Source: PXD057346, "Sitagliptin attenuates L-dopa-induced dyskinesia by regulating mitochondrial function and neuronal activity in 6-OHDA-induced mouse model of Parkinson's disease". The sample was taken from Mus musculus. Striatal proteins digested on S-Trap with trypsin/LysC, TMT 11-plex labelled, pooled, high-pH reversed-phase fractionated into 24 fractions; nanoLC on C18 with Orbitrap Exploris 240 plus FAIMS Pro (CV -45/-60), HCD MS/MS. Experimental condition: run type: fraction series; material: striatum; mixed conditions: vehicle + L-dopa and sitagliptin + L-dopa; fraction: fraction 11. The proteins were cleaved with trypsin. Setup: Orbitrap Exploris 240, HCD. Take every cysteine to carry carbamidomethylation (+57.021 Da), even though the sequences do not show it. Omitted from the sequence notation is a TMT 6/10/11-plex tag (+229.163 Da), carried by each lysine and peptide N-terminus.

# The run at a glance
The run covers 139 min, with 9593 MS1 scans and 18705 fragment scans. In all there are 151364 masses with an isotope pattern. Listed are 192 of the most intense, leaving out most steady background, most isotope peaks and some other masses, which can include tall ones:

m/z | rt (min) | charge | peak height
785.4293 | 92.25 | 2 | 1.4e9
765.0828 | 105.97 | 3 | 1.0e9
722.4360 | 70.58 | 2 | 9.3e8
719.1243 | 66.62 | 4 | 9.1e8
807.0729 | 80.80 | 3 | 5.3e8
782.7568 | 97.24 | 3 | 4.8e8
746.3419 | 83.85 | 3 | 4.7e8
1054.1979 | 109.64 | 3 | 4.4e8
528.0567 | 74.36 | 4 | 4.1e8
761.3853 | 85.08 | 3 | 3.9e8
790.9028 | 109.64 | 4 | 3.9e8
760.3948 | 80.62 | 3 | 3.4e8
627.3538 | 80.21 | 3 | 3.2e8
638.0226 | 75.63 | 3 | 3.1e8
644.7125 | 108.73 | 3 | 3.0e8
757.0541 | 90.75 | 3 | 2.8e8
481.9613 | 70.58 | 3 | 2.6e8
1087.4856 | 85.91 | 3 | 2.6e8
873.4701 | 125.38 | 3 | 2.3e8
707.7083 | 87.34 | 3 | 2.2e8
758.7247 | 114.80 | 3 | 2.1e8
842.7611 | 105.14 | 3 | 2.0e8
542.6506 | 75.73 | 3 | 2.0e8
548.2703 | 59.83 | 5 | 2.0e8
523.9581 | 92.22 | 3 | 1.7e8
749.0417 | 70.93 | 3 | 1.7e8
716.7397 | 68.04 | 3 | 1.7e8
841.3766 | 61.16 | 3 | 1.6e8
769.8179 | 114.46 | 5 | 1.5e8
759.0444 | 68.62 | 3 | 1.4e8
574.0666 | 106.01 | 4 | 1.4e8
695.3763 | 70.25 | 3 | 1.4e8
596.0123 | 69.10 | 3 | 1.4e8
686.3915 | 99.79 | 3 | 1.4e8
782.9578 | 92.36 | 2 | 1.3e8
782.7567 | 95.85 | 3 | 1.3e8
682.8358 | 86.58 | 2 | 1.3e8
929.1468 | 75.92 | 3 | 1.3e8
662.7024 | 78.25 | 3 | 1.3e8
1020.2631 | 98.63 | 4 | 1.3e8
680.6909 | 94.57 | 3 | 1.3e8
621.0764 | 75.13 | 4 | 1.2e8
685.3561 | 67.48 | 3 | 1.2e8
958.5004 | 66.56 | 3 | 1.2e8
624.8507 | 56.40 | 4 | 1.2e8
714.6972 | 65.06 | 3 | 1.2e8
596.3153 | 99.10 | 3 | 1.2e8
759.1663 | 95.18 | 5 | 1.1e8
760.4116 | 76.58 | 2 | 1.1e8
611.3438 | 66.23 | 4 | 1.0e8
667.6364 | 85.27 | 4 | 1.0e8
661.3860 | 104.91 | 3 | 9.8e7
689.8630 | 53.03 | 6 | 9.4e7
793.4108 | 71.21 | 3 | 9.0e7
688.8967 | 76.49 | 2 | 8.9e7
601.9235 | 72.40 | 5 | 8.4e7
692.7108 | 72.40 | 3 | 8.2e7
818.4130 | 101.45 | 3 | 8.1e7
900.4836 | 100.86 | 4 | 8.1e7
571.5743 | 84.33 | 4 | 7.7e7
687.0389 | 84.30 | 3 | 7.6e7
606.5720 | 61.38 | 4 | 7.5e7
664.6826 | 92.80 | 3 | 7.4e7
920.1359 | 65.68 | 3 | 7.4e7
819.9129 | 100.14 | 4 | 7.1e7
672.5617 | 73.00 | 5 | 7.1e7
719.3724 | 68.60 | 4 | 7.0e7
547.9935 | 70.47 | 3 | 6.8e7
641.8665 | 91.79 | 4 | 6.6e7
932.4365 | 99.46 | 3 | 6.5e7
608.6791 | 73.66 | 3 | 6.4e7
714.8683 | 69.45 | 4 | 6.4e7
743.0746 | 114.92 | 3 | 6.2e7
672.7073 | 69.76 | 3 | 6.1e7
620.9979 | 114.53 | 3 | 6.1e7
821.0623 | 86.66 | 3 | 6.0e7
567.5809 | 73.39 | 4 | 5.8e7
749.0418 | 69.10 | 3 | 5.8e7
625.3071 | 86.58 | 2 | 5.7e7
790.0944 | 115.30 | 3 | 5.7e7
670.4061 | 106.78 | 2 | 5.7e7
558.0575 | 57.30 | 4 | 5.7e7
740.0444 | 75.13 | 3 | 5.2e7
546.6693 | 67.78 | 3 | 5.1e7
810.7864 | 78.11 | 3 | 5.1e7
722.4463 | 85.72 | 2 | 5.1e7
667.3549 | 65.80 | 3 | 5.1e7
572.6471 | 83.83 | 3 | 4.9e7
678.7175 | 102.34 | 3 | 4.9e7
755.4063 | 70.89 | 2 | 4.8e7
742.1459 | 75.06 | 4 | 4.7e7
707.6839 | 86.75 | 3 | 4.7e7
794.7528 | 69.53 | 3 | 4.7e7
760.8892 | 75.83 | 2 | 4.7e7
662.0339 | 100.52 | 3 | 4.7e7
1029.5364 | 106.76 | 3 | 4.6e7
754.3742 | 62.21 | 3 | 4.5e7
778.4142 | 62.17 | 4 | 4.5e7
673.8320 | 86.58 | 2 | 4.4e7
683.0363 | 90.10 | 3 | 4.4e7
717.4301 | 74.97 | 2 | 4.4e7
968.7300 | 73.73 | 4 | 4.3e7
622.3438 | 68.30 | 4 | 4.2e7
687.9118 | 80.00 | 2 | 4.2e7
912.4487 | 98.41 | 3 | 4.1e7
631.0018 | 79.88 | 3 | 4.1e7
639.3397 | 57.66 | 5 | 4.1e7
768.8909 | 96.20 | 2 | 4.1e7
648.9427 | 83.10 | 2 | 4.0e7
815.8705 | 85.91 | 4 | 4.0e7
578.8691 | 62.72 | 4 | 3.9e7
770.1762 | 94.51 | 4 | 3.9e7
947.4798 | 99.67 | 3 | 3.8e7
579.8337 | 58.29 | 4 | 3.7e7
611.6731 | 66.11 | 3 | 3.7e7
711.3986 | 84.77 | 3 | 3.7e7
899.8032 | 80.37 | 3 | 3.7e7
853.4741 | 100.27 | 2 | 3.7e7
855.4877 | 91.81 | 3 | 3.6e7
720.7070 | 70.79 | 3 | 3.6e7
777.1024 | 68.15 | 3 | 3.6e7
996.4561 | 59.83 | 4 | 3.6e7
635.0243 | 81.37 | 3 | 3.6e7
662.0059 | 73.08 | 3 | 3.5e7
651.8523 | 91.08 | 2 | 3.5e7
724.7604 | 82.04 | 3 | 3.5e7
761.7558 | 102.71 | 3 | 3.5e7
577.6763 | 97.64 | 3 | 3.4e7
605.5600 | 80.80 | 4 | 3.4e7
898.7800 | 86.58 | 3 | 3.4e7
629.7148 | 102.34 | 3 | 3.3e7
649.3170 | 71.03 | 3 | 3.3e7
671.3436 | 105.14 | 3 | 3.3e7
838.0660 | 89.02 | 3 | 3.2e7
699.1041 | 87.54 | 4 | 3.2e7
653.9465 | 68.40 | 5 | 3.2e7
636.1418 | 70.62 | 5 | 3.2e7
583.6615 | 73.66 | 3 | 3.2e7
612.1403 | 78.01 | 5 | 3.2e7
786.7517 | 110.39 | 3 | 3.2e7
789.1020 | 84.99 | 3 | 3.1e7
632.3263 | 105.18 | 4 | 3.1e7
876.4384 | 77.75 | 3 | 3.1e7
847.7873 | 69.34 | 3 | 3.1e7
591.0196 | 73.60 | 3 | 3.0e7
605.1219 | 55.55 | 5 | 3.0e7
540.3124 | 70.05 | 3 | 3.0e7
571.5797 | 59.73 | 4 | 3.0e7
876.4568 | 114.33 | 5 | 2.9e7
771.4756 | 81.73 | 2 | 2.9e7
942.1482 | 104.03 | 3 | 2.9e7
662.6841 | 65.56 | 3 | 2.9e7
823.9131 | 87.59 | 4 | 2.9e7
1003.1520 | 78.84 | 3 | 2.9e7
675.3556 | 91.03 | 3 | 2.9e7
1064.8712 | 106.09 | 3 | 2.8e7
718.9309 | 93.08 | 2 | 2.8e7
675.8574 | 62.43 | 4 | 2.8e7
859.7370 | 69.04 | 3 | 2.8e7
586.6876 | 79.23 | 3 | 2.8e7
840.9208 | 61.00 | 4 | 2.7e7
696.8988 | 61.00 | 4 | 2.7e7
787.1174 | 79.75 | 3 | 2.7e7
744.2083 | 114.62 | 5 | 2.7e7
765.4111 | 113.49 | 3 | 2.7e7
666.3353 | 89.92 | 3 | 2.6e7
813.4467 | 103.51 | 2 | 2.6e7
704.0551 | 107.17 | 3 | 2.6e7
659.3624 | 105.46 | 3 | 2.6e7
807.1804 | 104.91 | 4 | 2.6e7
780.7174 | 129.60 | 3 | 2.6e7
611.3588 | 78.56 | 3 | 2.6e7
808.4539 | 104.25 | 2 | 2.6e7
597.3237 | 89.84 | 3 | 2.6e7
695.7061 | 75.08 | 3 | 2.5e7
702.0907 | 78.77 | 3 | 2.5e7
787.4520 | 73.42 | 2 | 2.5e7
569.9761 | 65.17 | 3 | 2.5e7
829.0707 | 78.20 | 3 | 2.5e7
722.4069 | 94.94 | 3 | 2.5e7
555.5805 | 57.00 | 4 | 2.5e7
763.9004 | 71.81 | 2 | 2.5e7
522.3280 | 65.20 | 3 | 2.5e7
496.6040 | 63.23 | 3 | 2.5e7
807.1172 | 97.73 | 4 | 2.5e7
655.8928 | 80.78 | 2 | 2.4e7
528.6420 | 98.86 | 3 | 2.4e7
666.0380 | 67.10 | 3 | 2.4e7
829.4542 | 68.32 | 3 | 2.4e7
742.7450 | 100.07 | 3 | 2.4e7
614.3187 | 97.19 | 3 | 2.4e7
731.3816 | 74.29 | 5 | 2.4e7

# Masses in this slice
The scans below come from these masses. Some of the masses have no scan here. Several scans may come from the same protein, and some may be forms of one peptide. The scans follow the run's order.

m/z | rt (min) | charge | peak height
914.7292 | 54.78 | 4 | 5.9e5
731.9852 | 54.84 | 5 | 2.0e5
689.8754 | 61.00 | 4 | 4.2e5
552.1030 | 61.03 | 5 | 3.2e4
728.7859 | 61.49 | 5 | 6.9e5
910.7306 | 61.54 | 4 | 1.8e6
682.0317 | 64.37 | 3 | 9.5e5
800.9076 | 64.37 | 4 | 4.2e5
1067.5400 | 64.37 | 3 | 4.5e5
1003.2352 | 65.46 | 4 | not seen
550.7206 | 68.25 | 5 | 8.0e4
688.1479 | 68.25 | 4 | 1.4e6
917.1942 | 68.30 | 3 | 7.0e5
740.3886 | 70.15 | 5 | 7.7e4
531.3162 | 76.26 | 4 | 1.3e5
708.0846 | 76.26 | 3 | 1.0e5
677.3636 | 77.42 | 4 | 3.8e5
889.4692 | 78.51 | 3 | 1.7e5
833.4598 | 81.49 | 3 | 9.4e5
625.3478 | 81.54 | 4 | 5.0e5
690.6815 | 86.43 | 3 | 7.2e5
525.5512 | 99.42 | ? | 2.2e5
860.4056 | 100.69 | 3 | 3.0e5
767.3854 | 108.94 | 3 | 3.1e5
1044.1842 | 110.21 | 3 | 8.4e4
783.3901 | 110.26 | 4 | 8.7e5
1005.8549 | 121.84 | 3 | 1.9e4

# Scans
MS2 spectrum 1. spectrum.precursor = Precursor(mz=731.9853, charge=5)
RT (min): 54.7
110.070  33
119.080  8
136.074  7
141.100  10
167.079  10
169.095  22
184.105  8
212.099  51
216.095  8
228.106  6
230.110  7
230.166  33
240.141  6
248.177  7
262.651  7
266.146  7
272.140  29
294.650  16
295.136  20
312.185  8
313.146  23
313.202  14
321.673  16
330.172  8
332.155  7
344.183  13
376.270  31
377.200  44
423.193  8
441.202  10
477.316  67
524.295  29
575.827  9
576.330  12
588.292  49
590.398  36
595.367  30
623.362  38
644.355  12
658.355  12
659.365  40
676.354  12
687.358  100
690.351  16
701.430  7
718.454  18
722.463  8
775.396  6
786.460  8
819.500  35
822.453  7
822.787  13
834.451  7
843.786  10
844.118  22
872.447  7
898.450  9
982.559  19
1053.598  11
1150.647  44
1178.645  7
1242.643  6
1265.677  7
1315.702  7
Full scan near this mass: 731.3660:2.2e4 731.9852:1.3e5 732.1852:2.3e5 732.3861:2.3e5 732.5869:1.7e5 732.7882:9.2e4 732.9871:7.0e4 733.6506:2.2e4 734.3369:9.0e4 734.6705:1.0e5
Shortlist:
  M(ox)PNVPNTQPAIM(ox)KPTEEHPAYTQITK: confident
Protein: Secretory carrier-associated membrane protein 1 (Scamp1, Q8K021)
Assigned peaks: 110.070 -> imm H; 136.074 -> imm Y; 141.100 -> internal PA-CO; 169.095 -> internal PA; 184.105 -> internal PN-CO; 212.099 -> internal PN; 216.095 -> internal NT; 230.110 -> internal TQ; 230.166 -> tag ion; 295.136 -> internal PNT-H2O; 313.146 -> internal PNT; 332.155 -> internal PAY; 376.270 -> y1; 377.200 -> b1; 441.202 -> internal PNTQ; 477.316 -> y2; 524.295 -> b3-CH4SO; 575.827 -> y8++; 576.330 -> y8++ isotope; 588.292 -> b3; 590.398 -> y3; 623.362 -> b4-CH4SO; 644.355 -> y9++; 659.365 -> a4; 687.358 -> b4; 701.430 -> y4-NH3; 718.454 -> y4; 786.460 -> internal PAIM(ox)K; 819.500 -> y5; 834.451 -> b6-CH4SO; 843.786 -> y18+++; 844.118 -> y18+++ isotope; 872.447 -> y13++; 898.450 -> b6; 982.559 -> y6; 1053.598 -> y7; 1150.647 -> y8

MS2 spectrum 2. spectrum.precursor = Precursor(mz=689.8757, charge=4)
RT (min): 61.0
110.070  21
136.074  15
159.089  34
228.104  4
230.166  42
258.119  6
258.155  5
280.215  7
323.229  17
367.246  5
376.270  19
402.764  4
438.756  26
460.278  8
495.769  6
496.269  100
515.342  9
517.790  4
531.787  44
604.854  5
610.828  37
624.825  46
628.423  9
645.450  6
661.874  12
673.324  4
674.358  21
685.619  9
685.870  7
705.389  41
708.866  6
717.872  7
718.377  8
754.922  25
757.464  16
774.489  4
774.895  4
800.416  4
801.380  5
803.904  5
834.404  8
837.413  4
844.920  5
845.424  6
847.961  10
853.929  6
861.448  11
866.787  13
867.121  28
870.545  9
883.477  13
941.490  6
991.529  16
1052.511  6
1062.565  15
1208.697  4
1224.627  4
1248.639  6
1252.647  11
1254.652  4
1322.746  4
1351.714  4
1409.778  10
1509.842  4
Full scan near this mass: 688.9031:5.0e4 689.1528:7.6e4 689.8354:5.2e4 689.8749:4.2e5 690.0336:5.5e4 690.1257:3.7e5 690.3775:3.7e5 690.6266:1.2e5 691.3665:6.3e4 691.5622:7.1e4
Shortlist:
  KSSDDAWVSNGTYLELRK: confident
Protein: Oxysterol-binding protein-related protein 3 (Osbpl3, Q9DBS9)
Assigned peaks: 136.074 -> imm Y; 159.089 -> imm W; 230.166 -> tag ion; 258.119 -> internal AW; 323.229 -> y3++; 376.270 -> y1; 438.756 -> b4++; 496.269 -> b5++; 515.342 -> y2-NH3; 531.787 -> b6++; 604.854 -> y8++; 624.825 -> b7++; 628.423 -> y3-NH3; 645.450 -> y3; 661.874 -> y9++; 674.358 -> b8++; 685.619 -> parent-NH3++++; 685.870 -> parent-NH3++++ isotope; 705.389 -> y10++; 708.866 -> b9-H2O++; 717.872 -> b9++; 718.377 -> b9++ isotope; 754.922 -> y11++; 757.464 -> y4-NH3; 774.489 -> y4; 774.895 -> b10++; 844.920 -> b12-H2O++; 845.424 -> b12-H2O++ isotope; 847.961 -> y12++; 853.929 -> b12++; 870.545 -> y5-NH3; 883.477 -> y13++; 991.529 -> b5; 1062.565 -> b6; 1208.697 -> y8; 1248.639 -> b7; 1322.746 -> y9; 1409.778 -> y10

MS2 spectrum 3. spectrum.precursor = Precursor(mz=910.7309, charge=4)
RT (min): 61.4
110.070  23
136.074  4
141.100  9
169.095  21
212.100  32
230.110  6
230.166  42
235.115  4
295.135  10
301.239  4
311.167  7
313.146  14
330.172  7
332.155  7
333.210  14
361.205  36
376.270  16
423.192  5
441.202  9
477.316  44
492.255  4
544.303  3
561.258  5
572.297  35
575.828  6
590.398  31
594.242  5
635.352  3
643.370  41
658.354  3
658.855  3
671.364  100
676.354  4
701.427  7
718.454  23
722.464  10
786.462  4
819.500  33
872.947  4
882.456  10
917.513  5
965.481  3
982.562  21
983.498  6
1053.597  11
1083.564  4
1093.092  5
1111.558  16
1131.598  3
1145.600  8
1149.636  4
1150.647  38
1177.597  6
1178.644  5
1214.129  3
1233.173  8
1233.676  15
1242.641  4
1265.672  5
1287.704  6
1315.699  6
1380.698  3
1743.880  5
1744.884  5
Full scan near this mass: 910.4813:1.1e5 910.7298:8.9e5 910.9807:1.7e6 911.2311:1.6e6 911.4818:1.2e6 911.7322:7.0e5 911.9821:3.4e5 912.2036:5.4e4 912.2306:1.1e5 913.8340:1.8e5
Compared with scan 1, the neutral mass is about 16.00 Da lighter. Recurring here: scan 1's y2, y3, y4, y5, y6, y7, y8 and y8++. Shifted by that mass: that scan's b1 to 361.205, b3 to 572.297, b4 to 671.364, b6 to 882.456.
Shortlist:
  MPNVPNTQPAIM(ox)KPTEEHPAYTQITK: confident
Protein: Secretory carrier-associated membrane protein 1 (Scamp1, Q8K021)
Assigned peaks: 110.070 -> imm H; 136.074 -> imm Y; 141.100 -> internal PA-CO; 169.095 -> internal PA; 212.100 -> internal PN; 230.110 -> internal TQ; 230.166 -> tag ion; 235.115 -> internal HP; 295.135 -> internal PNT-H2O; 311.167 -> internal PNV; 313.146 -> internal PNT; 332.155 -> internal PAY; 333.210 -> a1; 361.205 -> b1; 376.270 -> y1; 441.202 -> internal PNTQ; 477.316 -> y2; 544.303 -> a3; 561.258 -> internal PAYTQ; 572.297 -> b3; 575.828 -> y8++; 590.398 -> y3; 594.242 -> internal PTEEH; 635.352 -> y9-H2O++; 643.370 -> a4; 671.364 -> b4; 701.427 -> y4-NH3; 718.454 -> y4; 786.462 -> internal PAIM(ox)K; 819.500 -> y5; 882.456 -> b6; 982.562 -> y6; 983.498 -> b7; 1053.597 -> y7; 1083.564 -> a8; 1111.558 -> b8; 1150.647 -> y8; 1287.704 -> y9; 1743.880 -> y13; 1744.884 -> y13 isotope

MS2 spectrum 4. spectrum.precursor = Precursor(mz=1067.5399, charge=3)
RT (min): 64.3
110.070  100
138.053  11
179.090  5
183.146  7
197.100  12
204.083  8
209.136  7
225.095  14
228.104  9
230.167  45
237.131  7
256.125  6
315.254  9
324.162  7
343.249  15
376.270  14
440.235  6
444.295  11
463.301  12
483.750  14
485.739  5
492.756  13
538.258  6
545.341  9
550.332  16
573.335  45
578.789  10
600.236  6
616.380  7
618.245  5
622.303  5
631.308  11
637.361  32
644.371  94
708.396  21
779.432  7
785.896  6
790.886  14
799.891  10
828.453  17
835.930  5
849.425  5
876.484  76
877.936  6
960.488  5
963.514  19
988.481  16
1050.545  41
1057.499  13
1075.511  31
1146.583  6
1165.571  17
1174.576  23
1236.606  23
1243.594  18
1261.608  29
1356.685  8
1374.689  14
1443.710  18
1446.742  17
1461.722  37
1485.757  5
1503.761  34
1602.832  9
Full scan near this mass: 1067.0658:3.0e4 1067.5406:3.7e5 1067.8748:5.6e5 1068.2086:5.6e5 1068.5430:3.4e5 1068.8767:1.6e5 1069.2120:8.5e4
Shortlist:
  LTEAPSCSVSISHVGPIADSSPAASSSK: confident
Protein: PHD finger protein 24 (Phf24, Q80TL4)
Assigned peaks: 110.070 -> imm H; 197.100 -> internal SH-CO; 209.136 -> internal HV-CO; 225.095 -> internal SH; 230.167 -> tag ion; 237.131 -> internal HV; 256.125 -> internal APS; 315.254 -> a1; 324.162 -> internal SHV; 343.249 -> b1; 376.270 -> y1; 444.295 -> b2; 463.301 -> y2; 545.341 -> a3; 550.332 -> y3; 573.335 -> b3; 616.380 -> a4; 618.245 -> internal PSCSVS; 637.361 -> y4; 644.371 -> b4; 708.396 -> y5; 779.432 -> y6; 790.886 -> b13-H2O++; 799.891 -> b13++; 828.453 -> b6; 849.425 -> b14++; 876.484 -> y7; 877.936 -> b15++; 960.488 -> a7; 963.514 -> y8; 988.481 -> b7; 1050.545 -> y9; 1057.499 -> b8-H2O; 1075.511 -> b8; 1146.583 -> a9; 1165.571 -> y10; 1174.576 -> b9; 1236.606 -> y11; 1243.594 -> b10-H2O; 1261.608 -> b10; 1356.685 -> b11-H2O; 1374.689 -> b11; 1443.710 -> b12-H2O; 1446.742 -> y13; 1461.722 -> b12; 1485.757 -> y14-H2O; 1503.761 -> y14; 1602.832 -> y15

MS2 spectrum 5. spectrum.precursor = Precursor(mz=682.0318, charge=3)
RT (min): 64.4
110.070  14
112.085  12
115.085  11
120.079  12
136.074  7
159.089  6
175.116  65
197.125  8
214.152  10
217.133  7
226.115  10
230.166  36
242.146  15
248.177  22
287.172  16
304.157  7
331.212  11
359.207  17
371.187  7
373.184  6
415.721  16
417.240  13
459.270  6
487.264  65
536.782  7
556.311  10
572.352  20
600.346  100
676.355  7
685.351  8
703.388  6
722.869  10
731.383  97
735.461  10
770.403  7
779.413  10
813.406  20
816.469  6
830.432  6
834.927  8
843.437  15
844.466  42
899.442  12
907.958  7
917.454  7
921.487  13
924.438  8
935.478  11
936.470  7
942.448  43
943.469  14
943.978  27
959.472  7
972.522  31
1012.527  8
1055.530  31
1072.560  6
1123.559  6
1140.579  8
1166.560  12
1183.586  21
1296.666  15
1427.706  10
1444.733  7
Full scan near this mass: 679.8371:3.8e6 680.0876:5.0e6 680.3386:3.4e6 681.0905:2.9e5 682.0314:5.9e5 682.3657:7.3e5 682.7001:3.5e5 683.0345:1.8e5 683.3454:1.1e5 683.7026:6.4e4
Shortlist:
  EQIMLQIEQERLER: confident
Protein: MAP7 domain-containing protein 2 (Map7d2, A2AG50)
Assigned peaks: 112.085 -> imm R-NH3; 175.116 -> y1; 214.152 -> internal QI-CO; 230.166 -> tag ion; 242.146 -> internal QI; 287.172 -> y4++; 304.157 -> y2; 331.212 -> a1; 359.207 -> b1; 371.187 -> internal QIE; 373.184 -> internal QIM; 415.721 -> y6++; 417.240 -> y3; 459.270 -> a2; 487.264 -> b2; 536.782 -> y8++; 556.311 -> y4-NH3; 572.352 -> a3; 600.346 -> b3; 676.355 -> parent-NH3+++; 685.351 -> y5-NH3; 703.388 -> a4; 722.869 -> y11++; 731.383 -> b4; 770.403 -> y12-H2O++; 779.413 -> y12++; 813.406 -> y6-NH3; 816.469 -> a5; 830.432 -> y6; 834.927 -> y13-NH3++; 843.437 -> y13++; 844.466 -> b5; 935.478 -> b13++; 942.448 -> y7-NH3; 959.472 -> y7; 972.522 -> b6; 1055.530 -> y8-NH3; 1072.560 -> y8; 1183.586 -> y9-NH3; 1296.666 -> y10-NH3; 1427.706 -> y11-NH3; 1444.733 -> y11

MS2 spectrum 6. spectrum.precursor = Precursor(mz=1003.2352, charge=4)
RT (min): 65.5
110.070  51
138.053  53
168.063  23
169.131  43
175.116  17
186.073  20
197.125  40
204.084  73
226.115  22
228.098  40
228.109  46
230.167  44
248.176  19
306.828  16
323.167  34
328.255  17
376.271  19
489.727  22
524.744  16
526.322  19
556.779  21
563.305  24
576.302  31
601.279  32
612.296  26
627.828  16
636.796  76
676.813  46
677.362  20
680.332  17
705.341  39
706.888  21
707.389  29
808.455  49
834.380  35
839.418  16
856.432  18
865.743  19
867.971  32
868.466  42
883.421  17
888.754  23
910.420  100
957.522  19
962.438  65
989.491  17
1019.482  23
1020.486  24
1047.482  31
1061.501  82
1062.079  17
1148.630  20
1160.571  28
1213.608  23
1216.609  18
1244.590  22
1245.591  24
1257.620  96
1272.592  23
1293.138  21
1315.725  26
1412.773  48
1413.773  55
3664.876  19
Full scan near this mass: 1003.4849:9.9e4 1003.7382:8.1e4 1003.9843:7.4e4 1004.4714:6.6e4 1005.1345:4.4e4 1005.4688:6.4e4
Shortlist:
  RGTVEGS(ph)VQEVQEEKEAEASAPVVQEESSINR: leaning
  RGT(ph)VEGSVQEVQEEKEAEASAPVVQEESSINR: doubtful
Protein: PHD finger protein 24 (Phf24, Q80TL4)
Assigned peaks (top candidate): 175.116 -> y1; 230.167 -> tag ion; 489.727 -> b7-H2O++; 526.322 -> b3-H2O; 563.305 -> b9-H3PO4++; 576.302 -> y5; 612.296 -> b9++; 627.828 -> b10-H3PO4++; 676.813 -> b10++; 677.362 -> b11-H3PO4++; 705.341 -> y6; 834.380 -> y7; 865.743 -> b19+++; 910.420 -> b14-H2O++; 962.438 -> y8; 1061.501 -> y9; 1160.571 -> y10; 1213.608 -> b18-H3PO4++; 1257.620 -> y11

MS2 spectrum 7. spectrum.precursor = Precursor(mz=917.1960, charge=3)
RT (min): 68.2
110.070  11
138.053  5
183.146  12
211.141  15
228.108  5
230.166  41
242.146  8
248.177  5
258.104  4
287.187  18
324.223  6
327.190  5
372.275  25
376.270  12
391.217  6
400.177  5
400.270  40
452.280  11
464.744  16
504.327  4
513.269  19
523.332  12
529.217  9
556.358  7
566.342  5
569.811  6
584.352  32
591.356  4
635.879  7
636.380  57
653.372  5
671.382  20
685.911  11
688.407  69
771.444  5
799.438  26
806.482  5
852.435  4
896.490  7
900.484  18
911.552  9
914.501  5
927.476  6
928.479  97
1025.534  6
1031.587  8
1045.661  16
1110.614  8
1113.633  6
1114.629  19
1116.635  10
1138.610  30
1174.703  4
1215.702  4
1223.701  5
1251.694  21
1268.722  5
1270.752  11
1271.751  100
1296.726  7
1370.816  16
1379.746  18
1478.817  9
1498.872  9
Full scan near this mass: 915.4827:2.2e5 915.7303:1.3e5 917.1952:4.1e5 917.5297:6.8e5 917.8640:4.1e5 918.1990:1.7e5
Shortlist:
  GLPSSQEPLLQVPEKPSQK: confident
Protein: Transforming acidic coiled-coil-containing protein 2 (Tacc2, Q9JJG0)
Assigned peaks: 183.146 -> internal LP-CO; 211.141 -> internal LP; 230.166 -> tag ion; 242.146 -> internal LQ; 258.104 -> internal QE; 287.187 -> b1; 324.223 -> internal PLL; 372.275 -> a2; 376.270 -> y1; 400.177 -> internal PSSQ; 400.270 -> b2; 452.280 -> internal PLLQ; 504.327 -> y2; 523.332 -> y5++; 529.217 -> internal PSSQE; 556.358 -> a4; 566.342 -> b4-H2O; 584.352 -> b4; 591.356 -> y3; 636.380 -> y7++; 653.372 -> b5-H2O; 671.382 -> b5; 685.911 -> y8++; 688.407 -> y4; 771.444 -> a6; 799.438 -> b6; 806.482 -> y10++; 896.490 -> internal PEKPSQ; 900.484 -> a7; 911.552 -> y12++; 928.479 -> b7; 1025.534 -> b8; 1031.587 -> b15++; 1045.661 -> y5; 1110.614 -> a9; 1114.629 -> b17-H2O++; 1138.610 -> b9; 1174.703 -> y6; 1223.701 -> a10; 1251.694 -> b10; 1271.751 -> y7; 1370.816 -> y8; 1379.746 -> b11; 1478.817 -> b12; 1498.872 -> y9

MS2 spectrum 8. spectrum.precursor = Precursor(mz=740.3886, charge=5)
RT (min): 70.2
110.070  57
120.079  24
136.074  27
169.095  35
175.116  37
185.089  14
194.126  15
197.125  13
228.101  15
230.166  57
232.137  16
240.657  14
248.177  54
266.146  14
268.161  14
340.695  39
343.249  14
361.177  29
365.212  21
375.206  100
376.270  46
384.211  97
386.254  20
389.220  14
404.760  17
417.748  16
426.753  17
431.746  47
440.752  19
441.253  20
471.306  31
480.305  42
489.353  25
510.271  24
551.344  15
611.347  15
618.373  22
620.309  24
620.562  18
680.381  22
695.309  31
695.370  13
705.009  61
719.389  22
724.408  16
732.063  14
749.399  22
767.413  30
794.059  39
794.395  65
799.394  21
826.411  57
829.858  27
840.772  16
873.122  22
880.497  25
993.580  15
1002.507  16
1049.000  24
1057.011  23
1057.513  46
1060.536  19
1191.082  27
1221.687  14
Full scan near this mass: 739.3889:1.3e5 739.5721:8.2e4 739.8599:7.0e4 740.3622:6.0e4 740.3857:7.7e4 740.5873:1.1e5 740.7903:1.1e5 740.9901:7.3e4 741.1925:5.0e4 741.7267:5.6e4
Shortlist:
  IHAESLLLDPPAVPKPGDNLAEENSRDEGR: confident
Protein: Oxysterol-binding protein-related protein 3 (Osbpl3, Q9DBS9)
Assigned peaks: 110.070 -> imm H; 169.095 -> internal PA; 175.116 -> y1; 197.125 -> internal VP; 230.166 -> tag ion; 232.137 -> y2; 240.657 -> b2++; 266.146 -> internal PPA; 268.161 -> internal PAV; 340.695 -> b4++; 343.249 -> b1; 361.177 -> y3; 365.212 -> internal PPAV; 375.206 -> b5-H2O++; 384.211 -> b5++; 431.746 -> b6-H2O++; 440.752 -> b6++; 441.253 -> b6++ isotope; 480.305 -> b2; 551.344 -> b3; 611.347 -> b9++; 680.381 -> b4; 695.309 -> y12++; 705.009 -> y17+++; 724.408 -> internal PKPGD; 749.399 -> b5-H2O; 767.413 -> b5; 794.059 -> y20+++; 794.395 -> y20+++ isotope; 826.411 -> y21+++; 829.858 -> y15++; 880.497 -> b6; 993.580 -> b7; 1057.011 -> y17++; 1057.513 -> y17++ isotope; 1221.687 -> b9

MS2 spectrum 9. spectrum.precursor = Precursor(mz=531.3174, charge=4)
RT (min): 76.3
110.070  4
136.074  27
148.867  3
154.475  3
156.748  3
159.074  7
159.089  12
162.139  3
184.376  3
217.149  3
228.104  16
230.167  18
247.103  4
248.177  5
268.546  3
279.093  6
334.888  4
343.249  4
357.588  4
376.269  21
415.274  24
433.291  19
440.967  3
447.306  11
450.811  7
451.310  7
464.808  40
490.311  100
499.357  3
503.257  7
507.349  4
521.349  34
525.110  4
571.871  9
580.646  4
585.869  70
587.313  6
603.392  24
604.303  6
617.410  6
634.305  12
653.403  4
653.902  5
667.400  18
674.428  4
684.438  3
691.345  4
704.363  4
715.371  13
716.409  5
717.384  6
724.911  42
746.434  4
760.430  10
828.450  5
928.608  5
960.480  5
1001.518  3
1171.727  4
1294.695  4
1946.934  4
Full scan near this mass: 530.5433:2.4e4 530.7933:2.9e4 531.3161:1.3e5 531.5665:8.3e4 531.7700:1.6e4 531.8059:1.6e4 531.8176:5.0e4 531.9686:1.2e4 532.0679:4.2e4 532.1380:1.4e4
Shortlist:
  LKEVLEYN(deam)ALGGK: fairly confident
Protein: Farnesyl pyrophosphate synthase (Fdps, Q920E5)
Assigned peaks: 136.074 -> imm Y; 217.149 -> y2++; 230.167 -> tag ion; 279.093 -> internal YN(deam); 343.249 -> b1; 376.269 -> y1; 415.274 -> b3++; 433.291 -> y2; 464.808 -> b4++; 490.311 -> y3; 521.349 -> b5++; 585.869 -> b6++; 603.392 -> y4; 667.400 -> b7++; 674.428 -> y5; 724.911 -> b8++; 760.430 -> b9++; 928.608 -> b4

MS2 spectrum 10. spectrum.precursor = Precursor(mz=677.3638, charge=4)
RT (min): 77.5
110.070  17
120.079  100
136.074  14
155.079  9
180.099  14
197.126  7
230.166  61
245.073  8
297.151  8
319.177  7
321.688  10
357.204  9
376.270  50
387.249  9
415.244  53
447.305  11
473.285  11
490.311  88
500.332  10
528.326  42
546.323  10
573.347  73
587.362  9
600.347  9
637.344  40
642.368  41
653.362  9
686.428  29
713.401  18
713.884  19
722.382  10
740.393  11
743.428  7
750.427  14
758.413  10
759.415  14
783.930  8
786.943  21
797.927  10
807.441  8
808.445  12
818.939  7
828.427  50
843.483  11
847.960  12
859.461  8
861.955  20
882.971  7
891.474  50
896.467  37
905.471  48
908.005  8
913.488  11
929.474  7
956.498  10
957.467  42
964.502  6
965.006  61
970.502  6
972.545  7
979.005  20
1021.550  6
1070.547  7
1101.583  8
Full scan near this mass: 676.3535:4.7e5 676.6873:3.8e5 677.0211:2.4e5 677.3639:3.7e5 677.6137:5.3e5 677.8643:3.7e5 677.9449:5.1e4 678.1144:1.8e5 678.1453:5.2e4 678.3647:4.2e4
Shortlist:
  GQLNADEISLRPAQSFLM(ox)NK: confident
Protein: Eukaryotic translation initiation factor 4 gamma 2 (Eif4g2, Q62448)
Assigned peaks: 120.079 -> imm F; 230.166 -> tag ion; 245.073 -> internal DE; 297.151 -> internal PAQ; 319.177 -> y3++; 376.270 -> y1; 387.249 -> a2; 415.244 -> b2; 473.285 -> y2-NH3; 490.311 -> y2; 500.332 -> a3; 528.326 -> b3; 573.347 -> y3-CH4SO; 637.344 -> y3; 642.368 -> b4; 686.428 -> y4-CH4SO; 713.401 -> b5; 713.884 -> b11++; 750.427 -> y4; 786.943 -> y12-CH4SO++; 797.927 -> b13++; 818.939 -> y12++; 828.427 -> b6; 861.955 -> b14++; 896.467 -> b15-H2O++; 905.471 -> b15++; 929.474 -> a7; 957.467 -> b7; 979.005 -> b16++; 1070.547 -> b8

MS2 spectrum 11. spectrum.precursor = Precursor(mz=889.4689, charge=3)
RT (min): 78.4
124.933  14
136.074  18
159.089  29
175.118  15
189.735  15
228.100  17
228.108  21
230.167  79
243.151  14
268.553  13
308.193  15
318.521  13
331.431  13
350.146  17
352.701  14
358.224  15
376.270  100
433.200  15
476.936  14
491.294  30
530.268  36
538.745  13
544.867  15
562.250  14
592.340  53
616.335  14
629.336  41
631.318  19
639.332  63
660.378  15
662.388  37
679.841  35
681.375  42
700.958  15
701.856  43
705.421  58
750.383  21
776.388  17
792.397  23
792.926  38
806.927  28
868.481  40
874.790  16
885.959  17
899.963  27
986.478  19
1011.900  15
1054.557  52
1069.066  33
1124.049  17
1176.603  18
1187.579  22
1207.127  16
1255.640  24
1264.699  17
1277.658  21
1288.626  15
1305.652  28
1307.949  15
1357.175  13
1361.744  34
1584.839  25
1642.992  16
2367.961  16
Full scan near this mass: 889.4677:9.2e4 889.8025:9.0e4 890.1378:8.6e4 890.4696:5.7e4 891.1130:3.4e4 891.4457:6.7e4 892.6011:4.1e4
Shortlist:
  QGDVYRQGATPPIWYLTDK: confident
Protein: Double-stranded RNA-specific adenosine deaminase (Adar, Q99MU3)
Assigned peaks: 136.074 -> imm Y; 159.089 -> imm W; 230.167 -> tag ion; 308.193 -> internal PPI; 350.146 -> internal WY; 358.224 -> b1; 376.270 -> y1; 491.294 -> y2; 530.268 -> b3; 592.340 -> y3; 629.336 -> b4; 681.375 -> y9++; 701.856 -> b11++; 705.421 -> y4; 750.383 -> b12++; 792.397 -> b5; 806.927 -> b13++; 868.481 -> y5; 899.963 -> b14++; 1054.557 -> y6; 1069.066 -> y16++; 1187.579 -> b9-NH3; 1264.699 -> y8; 1277.658 -> a10; 1288.626 -> b10-NH3; 1305.652 -> b10; 1361.744 -> y9

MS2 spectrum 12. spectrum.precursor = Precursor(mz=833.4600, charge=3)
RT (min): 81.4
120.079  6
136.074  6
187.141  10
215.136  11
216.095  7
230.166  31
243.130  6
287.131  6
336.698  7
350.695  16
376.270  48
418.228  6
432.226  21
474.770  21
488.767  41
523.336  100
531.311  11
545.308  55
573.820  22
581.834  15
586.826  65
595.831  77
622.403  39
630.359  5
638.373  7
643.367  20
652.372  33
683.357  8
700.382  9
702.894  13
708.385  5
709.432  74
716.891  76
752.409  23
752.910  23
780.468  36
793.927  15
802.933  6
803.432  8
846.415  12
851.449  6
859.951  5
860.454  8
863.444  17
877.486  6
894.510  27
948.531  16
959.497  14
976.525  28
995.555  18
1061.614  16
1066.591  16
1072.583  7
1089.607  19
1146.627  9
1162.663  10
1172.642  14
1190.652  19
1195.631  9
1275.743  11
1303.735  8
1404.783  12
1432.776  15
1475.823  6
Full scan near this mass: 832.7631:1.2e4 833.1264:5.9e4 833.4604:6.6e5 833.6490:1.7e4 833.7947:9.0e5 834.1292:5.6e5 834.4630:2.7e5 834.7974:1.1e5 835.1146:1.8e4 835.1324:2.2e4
Shortlist:
  ARNEYLLTLEATNASVFK: confident
Protein: SLIT-ROBO Rho GTPase-activating protein 1 (Srgap1, Q91Z69)
Assigned peaks: 120.079 -> imm F; 136.074 -> imm Y; 187.141 -> internal LT-CO; 215.136 -> internal LT; 216.095 -> internal TN; 230.166 -> tag ion; 243.130 -> internal LE; 287.131 -> internal ATN; 350.695 -> b4++; 376.270 -> y1; 432.226 -> b5++; 488.767 -> b6++; 523.336 -> y2; 545.308 -> b7++; 586.826 -> b8-H2O++; 595.831 -> b8++; 622.403 -> y3; 643.367 -> b9-H2O++; 652.372 -> b9++; 683.357 -> b4-NH3; 700.382 -> b4; 708.385 -> b10-NH3++; 709.432 -> y4; 716.891 -> b10++; 752.409 -> b11++; 752.910 -> b11++ isotope; 780.468 -> y5; 793.927 -> b12-H2O++; 802.933 -> b12++; 803.432 -> b12++ isotope; 846.415 -> b5-NH3; 859.951 -> b13++; 860.454 -> b13++ isotope; 863.444 -> b5; 877.486 -> y6-NH3; 894.510 -> y6; 948.531 -> a6; 959.497 -> b6-NH3; 976.525 -> b6; 995.555 -> y7; 1061.614 -> a7; 1066.591 -> y8; 1072.583 -> b7-NH3; 1089.607 -> b7; 1162.663 -> a8; 1172.642 -> b8-H2O; 1190.652 -> b8; 1195.631 -> y9; 1275.743 -> a9; 1303.735 -> b9; 1404.783 -> a10; 1432.776 -> b10

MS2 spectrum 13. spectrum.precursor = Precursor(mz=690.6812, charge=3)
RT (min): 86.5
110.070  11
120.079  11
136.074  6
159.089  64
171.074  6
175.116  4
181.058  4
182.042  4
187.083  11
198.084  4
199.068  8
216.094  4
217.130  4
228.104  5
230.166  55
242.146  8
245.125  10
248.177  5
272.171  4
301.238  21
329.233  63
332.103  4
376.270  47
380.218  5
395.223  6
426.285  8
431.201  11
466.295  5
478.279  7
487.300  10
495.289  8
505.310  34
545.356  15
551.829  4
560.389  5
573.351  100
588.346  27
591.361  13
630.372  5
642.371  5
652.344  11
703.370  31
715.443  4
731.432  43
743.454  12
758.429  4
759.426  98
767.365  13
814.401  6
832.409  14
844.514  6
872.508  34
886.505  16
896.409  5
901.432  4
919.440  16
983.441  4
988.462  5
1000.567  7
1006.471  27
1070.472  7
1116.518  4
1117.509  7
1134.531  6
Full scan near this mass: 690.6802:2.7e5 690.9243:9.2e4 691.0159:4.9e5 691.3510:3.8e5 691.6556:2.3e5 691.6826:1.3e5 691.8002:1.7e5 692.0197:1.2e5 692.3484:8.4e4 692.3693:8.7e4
Shortlist:
  VPFWLQSSEDM(ox)EK: confident
Protein: Oxysterol-binding protein-related protein 3 (Osbpl3, Q9DBS9)
Assigned peaks: 120.079 -> imm F; 159.089 -> imm W; 198.084 -> internal QS-H2O; 216.094 -> internal QS; 217.130 -> internal PF-CO; 230.166 -> tag ion; 242.146 -> internal LQ; 245.125 -> internal PF; 301.238 -> a1; 329.233 -> b1; 332.103 -> internal SED; 376.270 -> y1; 426.285 -> b2; 431.201 -> internal PFW; 487.300 -> y2-H2O; 505.310 -> y2; 545.356 -> a3; 573.351 -> b3; 588.346 -> y3-CH4SO; 652.344 -> y3; 703.370 -> y4-CH4SO; 731.432 -> a4; 759.426 -> b4; 767.365 -> y4; 832.409 -> y5-CH4SO; 844.514 -> a5; 872.508 -> b5; 896.409 -> y5; 919.440 -> y6-CH4SO; 983.441 -> y6; 1000.567 -> b6; 1006.471 -> y7-CH4SO; 1070.472 -> y7; 1134.531 -> y8-CH4SO

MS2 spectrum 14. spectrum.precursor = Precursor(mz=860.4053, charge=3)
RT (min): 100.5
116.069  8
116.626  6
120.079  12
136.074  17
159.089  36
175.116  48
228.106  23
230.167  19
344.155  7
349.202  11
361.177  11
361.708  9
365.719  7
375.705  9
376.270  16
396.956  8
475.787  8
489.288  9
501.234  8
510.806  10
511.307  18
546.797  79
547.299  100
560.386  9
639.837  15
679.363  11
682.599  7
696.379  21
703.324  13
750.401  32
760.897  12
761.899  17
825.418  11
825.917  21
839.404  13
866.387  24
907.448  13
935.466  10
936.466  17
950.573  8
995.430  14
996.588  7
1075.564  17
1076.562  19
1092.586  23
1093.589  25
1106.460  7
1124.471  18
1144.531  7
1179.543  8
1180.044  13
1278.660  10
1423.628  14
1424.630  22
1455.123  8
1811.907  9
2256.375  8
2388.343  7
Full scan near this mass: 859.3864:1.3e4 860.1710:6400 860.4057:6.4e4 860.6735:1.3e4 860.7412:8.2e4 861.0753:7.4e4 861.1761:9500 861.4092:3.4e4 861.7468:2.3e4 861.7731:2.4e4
Shortlist:
  FYRAPIDWIEEYTTGM(ox)ADR: fairly confident
Protein: Alpha-1,3/1,6-mannosyltransferase ALG2 (Alg2, Q9DBE8)
Assigned peaks: 120.079 -> imm F; 136.074 -> imm Y; 159.089 -> imm W; 175.116 -> y1; 230.167 -> tag ion; 344.155 -> y3-NH3; 361.177 -> y3; 375.705 -> b4-NH3++; 489.288 -> b6++; 501.234 -> y5-CH4SO; 546.797 -> b7++; 547.299 -> b7++ isotope; 639.837 -> b8++; 679.363 -> b3-NH3; 696.379 -> b9++; 703.324 -> y7-CH4SO; 750.401 -> b4-NH3; 760.897 -> b10++; 825.418 -> b11++; 825.917 -> b11++ isotope; 866.387 -> y8-CH4SO; 995.430 -> y9-CH4SO; 1075.564 -> b7-NH3; 1076.562 -> b7-NH3 isotope; 1092.586 -> b7; 1093.589 -> b7 isotope; 1124.471 -> y10-CH4SO; 1278.660 -> b8; 1423.628 -> y12-CH4SO; 1424.630 -> y12-CH4SO isotope

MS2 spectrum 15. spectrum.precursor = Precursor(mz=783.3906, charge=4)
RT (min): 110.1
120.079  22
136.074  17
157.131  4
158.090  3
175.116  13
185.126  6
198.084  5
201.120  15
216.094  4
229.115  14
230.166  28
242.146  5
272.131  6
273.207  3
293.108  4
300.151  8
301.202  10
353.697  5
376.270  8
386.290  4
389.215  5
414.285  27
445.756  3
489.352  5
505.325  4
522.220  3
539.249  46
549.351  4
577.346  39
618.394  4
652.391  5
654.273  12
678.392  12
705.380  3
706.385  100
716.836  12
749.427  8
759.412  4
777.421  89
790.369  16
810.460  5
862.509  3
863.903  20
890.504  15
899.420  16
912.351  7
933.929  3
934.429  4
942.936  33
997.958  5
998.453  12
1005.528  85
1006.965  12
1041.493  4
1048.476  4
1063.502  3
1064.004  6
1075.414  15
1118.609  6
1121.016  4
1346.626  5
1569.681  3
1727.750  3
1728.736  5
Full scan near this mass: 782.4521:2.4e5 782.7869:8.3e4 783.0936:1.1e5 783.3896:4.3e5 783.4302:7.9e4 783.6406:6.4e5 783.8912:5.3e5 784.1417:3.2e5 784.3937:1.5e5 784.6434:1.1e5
Shortlist:
  ALYEALDLQSAFFKYEEDSYNR: confident
Protein: Farnesyl pyrophosphate synthase (Fdps, Q920E5)
Assigned peaks: 120.079 -> imm F; 136.074 -> imm Y; 157.131 -> internal AL-CO; 158.090 -> y1-NH3; 175.116 -> y1; 185.126 -> internal AL; 198.084 -> internal QS-H2O; 201.120 -> internal LD-CO; 216.094 -> internal QS; 229.115 -> internal LD; 230.166 -> tag ion; 242.146 -> internal LQ; 272.131 -> y2-NH3; 273.207 -> a1; 293.108 -> internal YE; 300.151 -> internal ALD; 301.202 -> b1; 386.290 -> a2; 414.285 -> b2; 505.325 -> internal FK; 522.220 -> y4-NH3; 539.249 -> y4; 549.351 -> a3; 577.346 -> b3; 652.391 -> internal FFK; 654.273 -> y5; 678.392 -> a4; 706.385 -> b4; 716.836 -> y9++; 749.427 -> a5; 759.412 -> b5-H2O; 777.421 -> b5; 790.369 -> y10++; 862.509 -> a6; 863.903 -> y11++; 890.504 -> b6; 899.420 -> y12++; 912.351 -> y7; 933.929 -> y13-H2O++; 934.429 -> y13-NH3++; 942.936 -> y13++; 997.958 -> y14-H2O++; 998.453 -> y14-NH3++; 1005.528 -> b7; 1006.965 -> y14++; 1063.502 -> y15++; 1064.004 -> y15++ isotope; 1075.414 -> y8; 1118.609 -> b8; 1121.016 -> y16++

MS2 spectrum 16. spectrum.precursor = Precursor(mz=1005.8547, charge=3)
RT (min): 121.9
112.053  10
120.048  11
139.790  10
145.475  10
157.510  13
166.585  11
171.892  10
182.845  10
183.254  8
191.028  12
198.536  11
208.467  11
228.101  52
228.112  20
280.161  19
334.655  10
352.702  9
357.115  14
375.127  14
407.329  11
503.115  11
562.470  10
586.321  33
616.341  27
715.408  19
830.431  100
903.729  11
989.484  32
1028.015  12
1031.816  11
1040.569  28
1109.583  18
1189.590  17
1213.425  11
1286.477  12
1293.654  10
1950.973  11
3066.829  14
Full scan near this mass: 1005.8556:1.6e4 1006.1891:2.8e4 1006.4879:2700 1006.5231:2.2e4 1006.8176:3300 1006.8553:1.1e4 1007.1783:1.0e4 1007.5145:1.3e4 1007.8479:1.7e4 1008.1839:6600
Shortlist:
  LSADVDPLSVQMDLLSLSSQTPSLNR: fairly confident
Protein: Prickle-like protein 2 (Prickle2, Q80Y24)
Assigned peaks: 375.127 -> internal QMD; 586.321 -> y5; 616.341 -> b4; 715.408 -> b5; 830.431 -> b6; 989.484 -> y9; 1040.569 -> b8; 1109.583 -> b9-H2O; 1189.590 -> y11

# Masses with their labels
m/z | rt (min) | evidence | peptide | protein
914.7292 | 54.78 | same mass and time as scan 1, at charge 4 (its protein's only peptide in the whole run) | M(ox)PNVPNTQPAIM(ox)KPTEEHPAYTQITK | Scamp1 (rests on one peptide)
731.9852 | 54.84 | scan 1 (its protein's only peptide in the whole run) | M(ox)PNVPNTQPAIM(ox)KPTEEHPAYTQITK | Scamp1 (rests on one peptide)
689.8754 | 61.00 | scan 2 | KSSDDAWVSNGTYLELRK | Osbpl3
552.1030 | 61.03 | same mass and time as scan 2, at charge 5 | KSSDDAWVSNGTYLELRK | Osbpl3
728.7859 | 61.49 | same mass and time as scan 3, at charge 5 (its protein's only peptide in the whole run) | MPNVPNTQPAIM(ox)KPTEEHPAYTQITK | Scamp1 (rests on one peptide)
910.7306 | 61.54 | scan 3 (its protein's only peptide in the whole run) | MPNVPNTQPAIM(ox)KPTEEHPAYTQITK | Scamp1 (rests on one peptide)
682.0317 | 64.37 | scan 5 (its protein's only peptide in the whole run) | EQIMLQIEQERLER | Map7d2 (rests on one peptide)
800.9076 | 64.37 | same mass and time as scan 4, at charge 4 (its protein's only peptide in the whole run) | LTEAPSCSVSISHVGPIADSSPAASSSK | Phf24 (rests on one peptide)
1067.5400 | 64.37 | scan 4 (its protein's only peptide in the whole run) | LTEAPSCSVSISHVGPIADSSPAASSSK | Phf24 (rests on one peptide)
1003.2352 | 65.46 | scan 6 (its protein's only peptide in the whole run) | RGTVEGS(ph)VQEVQEEKEAEASAPVVQEESSINR (site uncertain) | Phf24 (rests on one peptide)
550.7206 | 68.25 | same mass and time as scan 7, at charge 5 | GLPSSQEPLLQVPEKPSQK | Tacc2
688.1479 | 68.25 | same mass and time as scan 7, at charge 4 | GLPSSQEPLLQVPEKPSQK | Tacc2
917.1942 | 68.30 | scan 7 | GLPSSQEPLLQVPEKPSQK | Tacc2
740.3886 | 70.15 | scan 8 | IHAESLLLDPPAVPKPGDNLAEENSRDEGR | Osbpl3
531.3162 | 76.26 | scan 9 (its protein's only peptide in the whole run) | LKEVLEYN(deam)ALGGK | Fdps (rests on one peptide)
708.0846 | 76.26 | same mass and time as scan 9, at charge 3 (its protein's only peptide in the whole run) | LKEVLEYN(deam)ALGGK | Fdps (rests on one peptide)
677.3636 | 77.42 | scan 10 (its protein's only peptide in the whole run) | GQLNADEISLRPAQSFLM(ox)NK | Eif4g2 (rests on one peptide)
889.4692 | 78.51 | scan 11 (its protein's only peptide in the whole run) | QGDVYRQGATPPIWYLTDK | Adar (rests on one peptide)
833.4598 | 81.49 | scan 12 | ARNEYLLTLEATNASVFK | Srgap1
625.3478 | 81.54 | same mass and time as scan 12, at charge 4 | ARNEYLLTLEATNASVFK | Srgap1
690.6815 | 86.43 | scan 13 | VPFWLQSSEDM(ox)EK | Osbpl3
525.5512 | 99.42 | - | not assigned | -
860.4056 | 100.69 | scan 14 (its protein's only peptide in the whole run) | FYRAPIDWIEEYTTGM(ox)ADR | Alg2 (rests on one peptide)
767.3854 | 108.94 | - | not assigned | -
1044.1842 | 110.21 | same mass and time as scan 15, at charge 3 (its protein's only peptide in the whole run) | ALYEALDLQSAFFKYEEDSYNR | Fdps (rests on one peptide)
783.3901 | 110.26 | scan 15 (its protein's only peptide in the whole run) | ALYEALDLQSAFFKYEEDSYNR | Fdps (rests on one peptide)
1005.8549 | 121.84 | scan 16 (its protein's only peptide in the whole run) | LSADVDPLSVQMDLLSLSSQTPSLNR | Prickle2 (rests on one peptide)

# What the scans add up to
- Scans 2, 8 and 13: 3 peptides of Oxysterol-binding protein-related protein 3 (Osbpl3, Q9DBS9). These scans cover residues 208-220, 369-398 and 825-842 of its 855 residues.
- Scans 4 and 6: 2 peptides of PHD finger protein 24 (Phf24, Q80TL4). These scans cover residues 45-76 and 328-355 of its 400 residues.
- Scans 9 and 15: 2 peptides of Farnesyl pyrophosphate synthase (Fdps, Q920E5). These scans cover residues 45-57 and 303-324 of its 353 residues.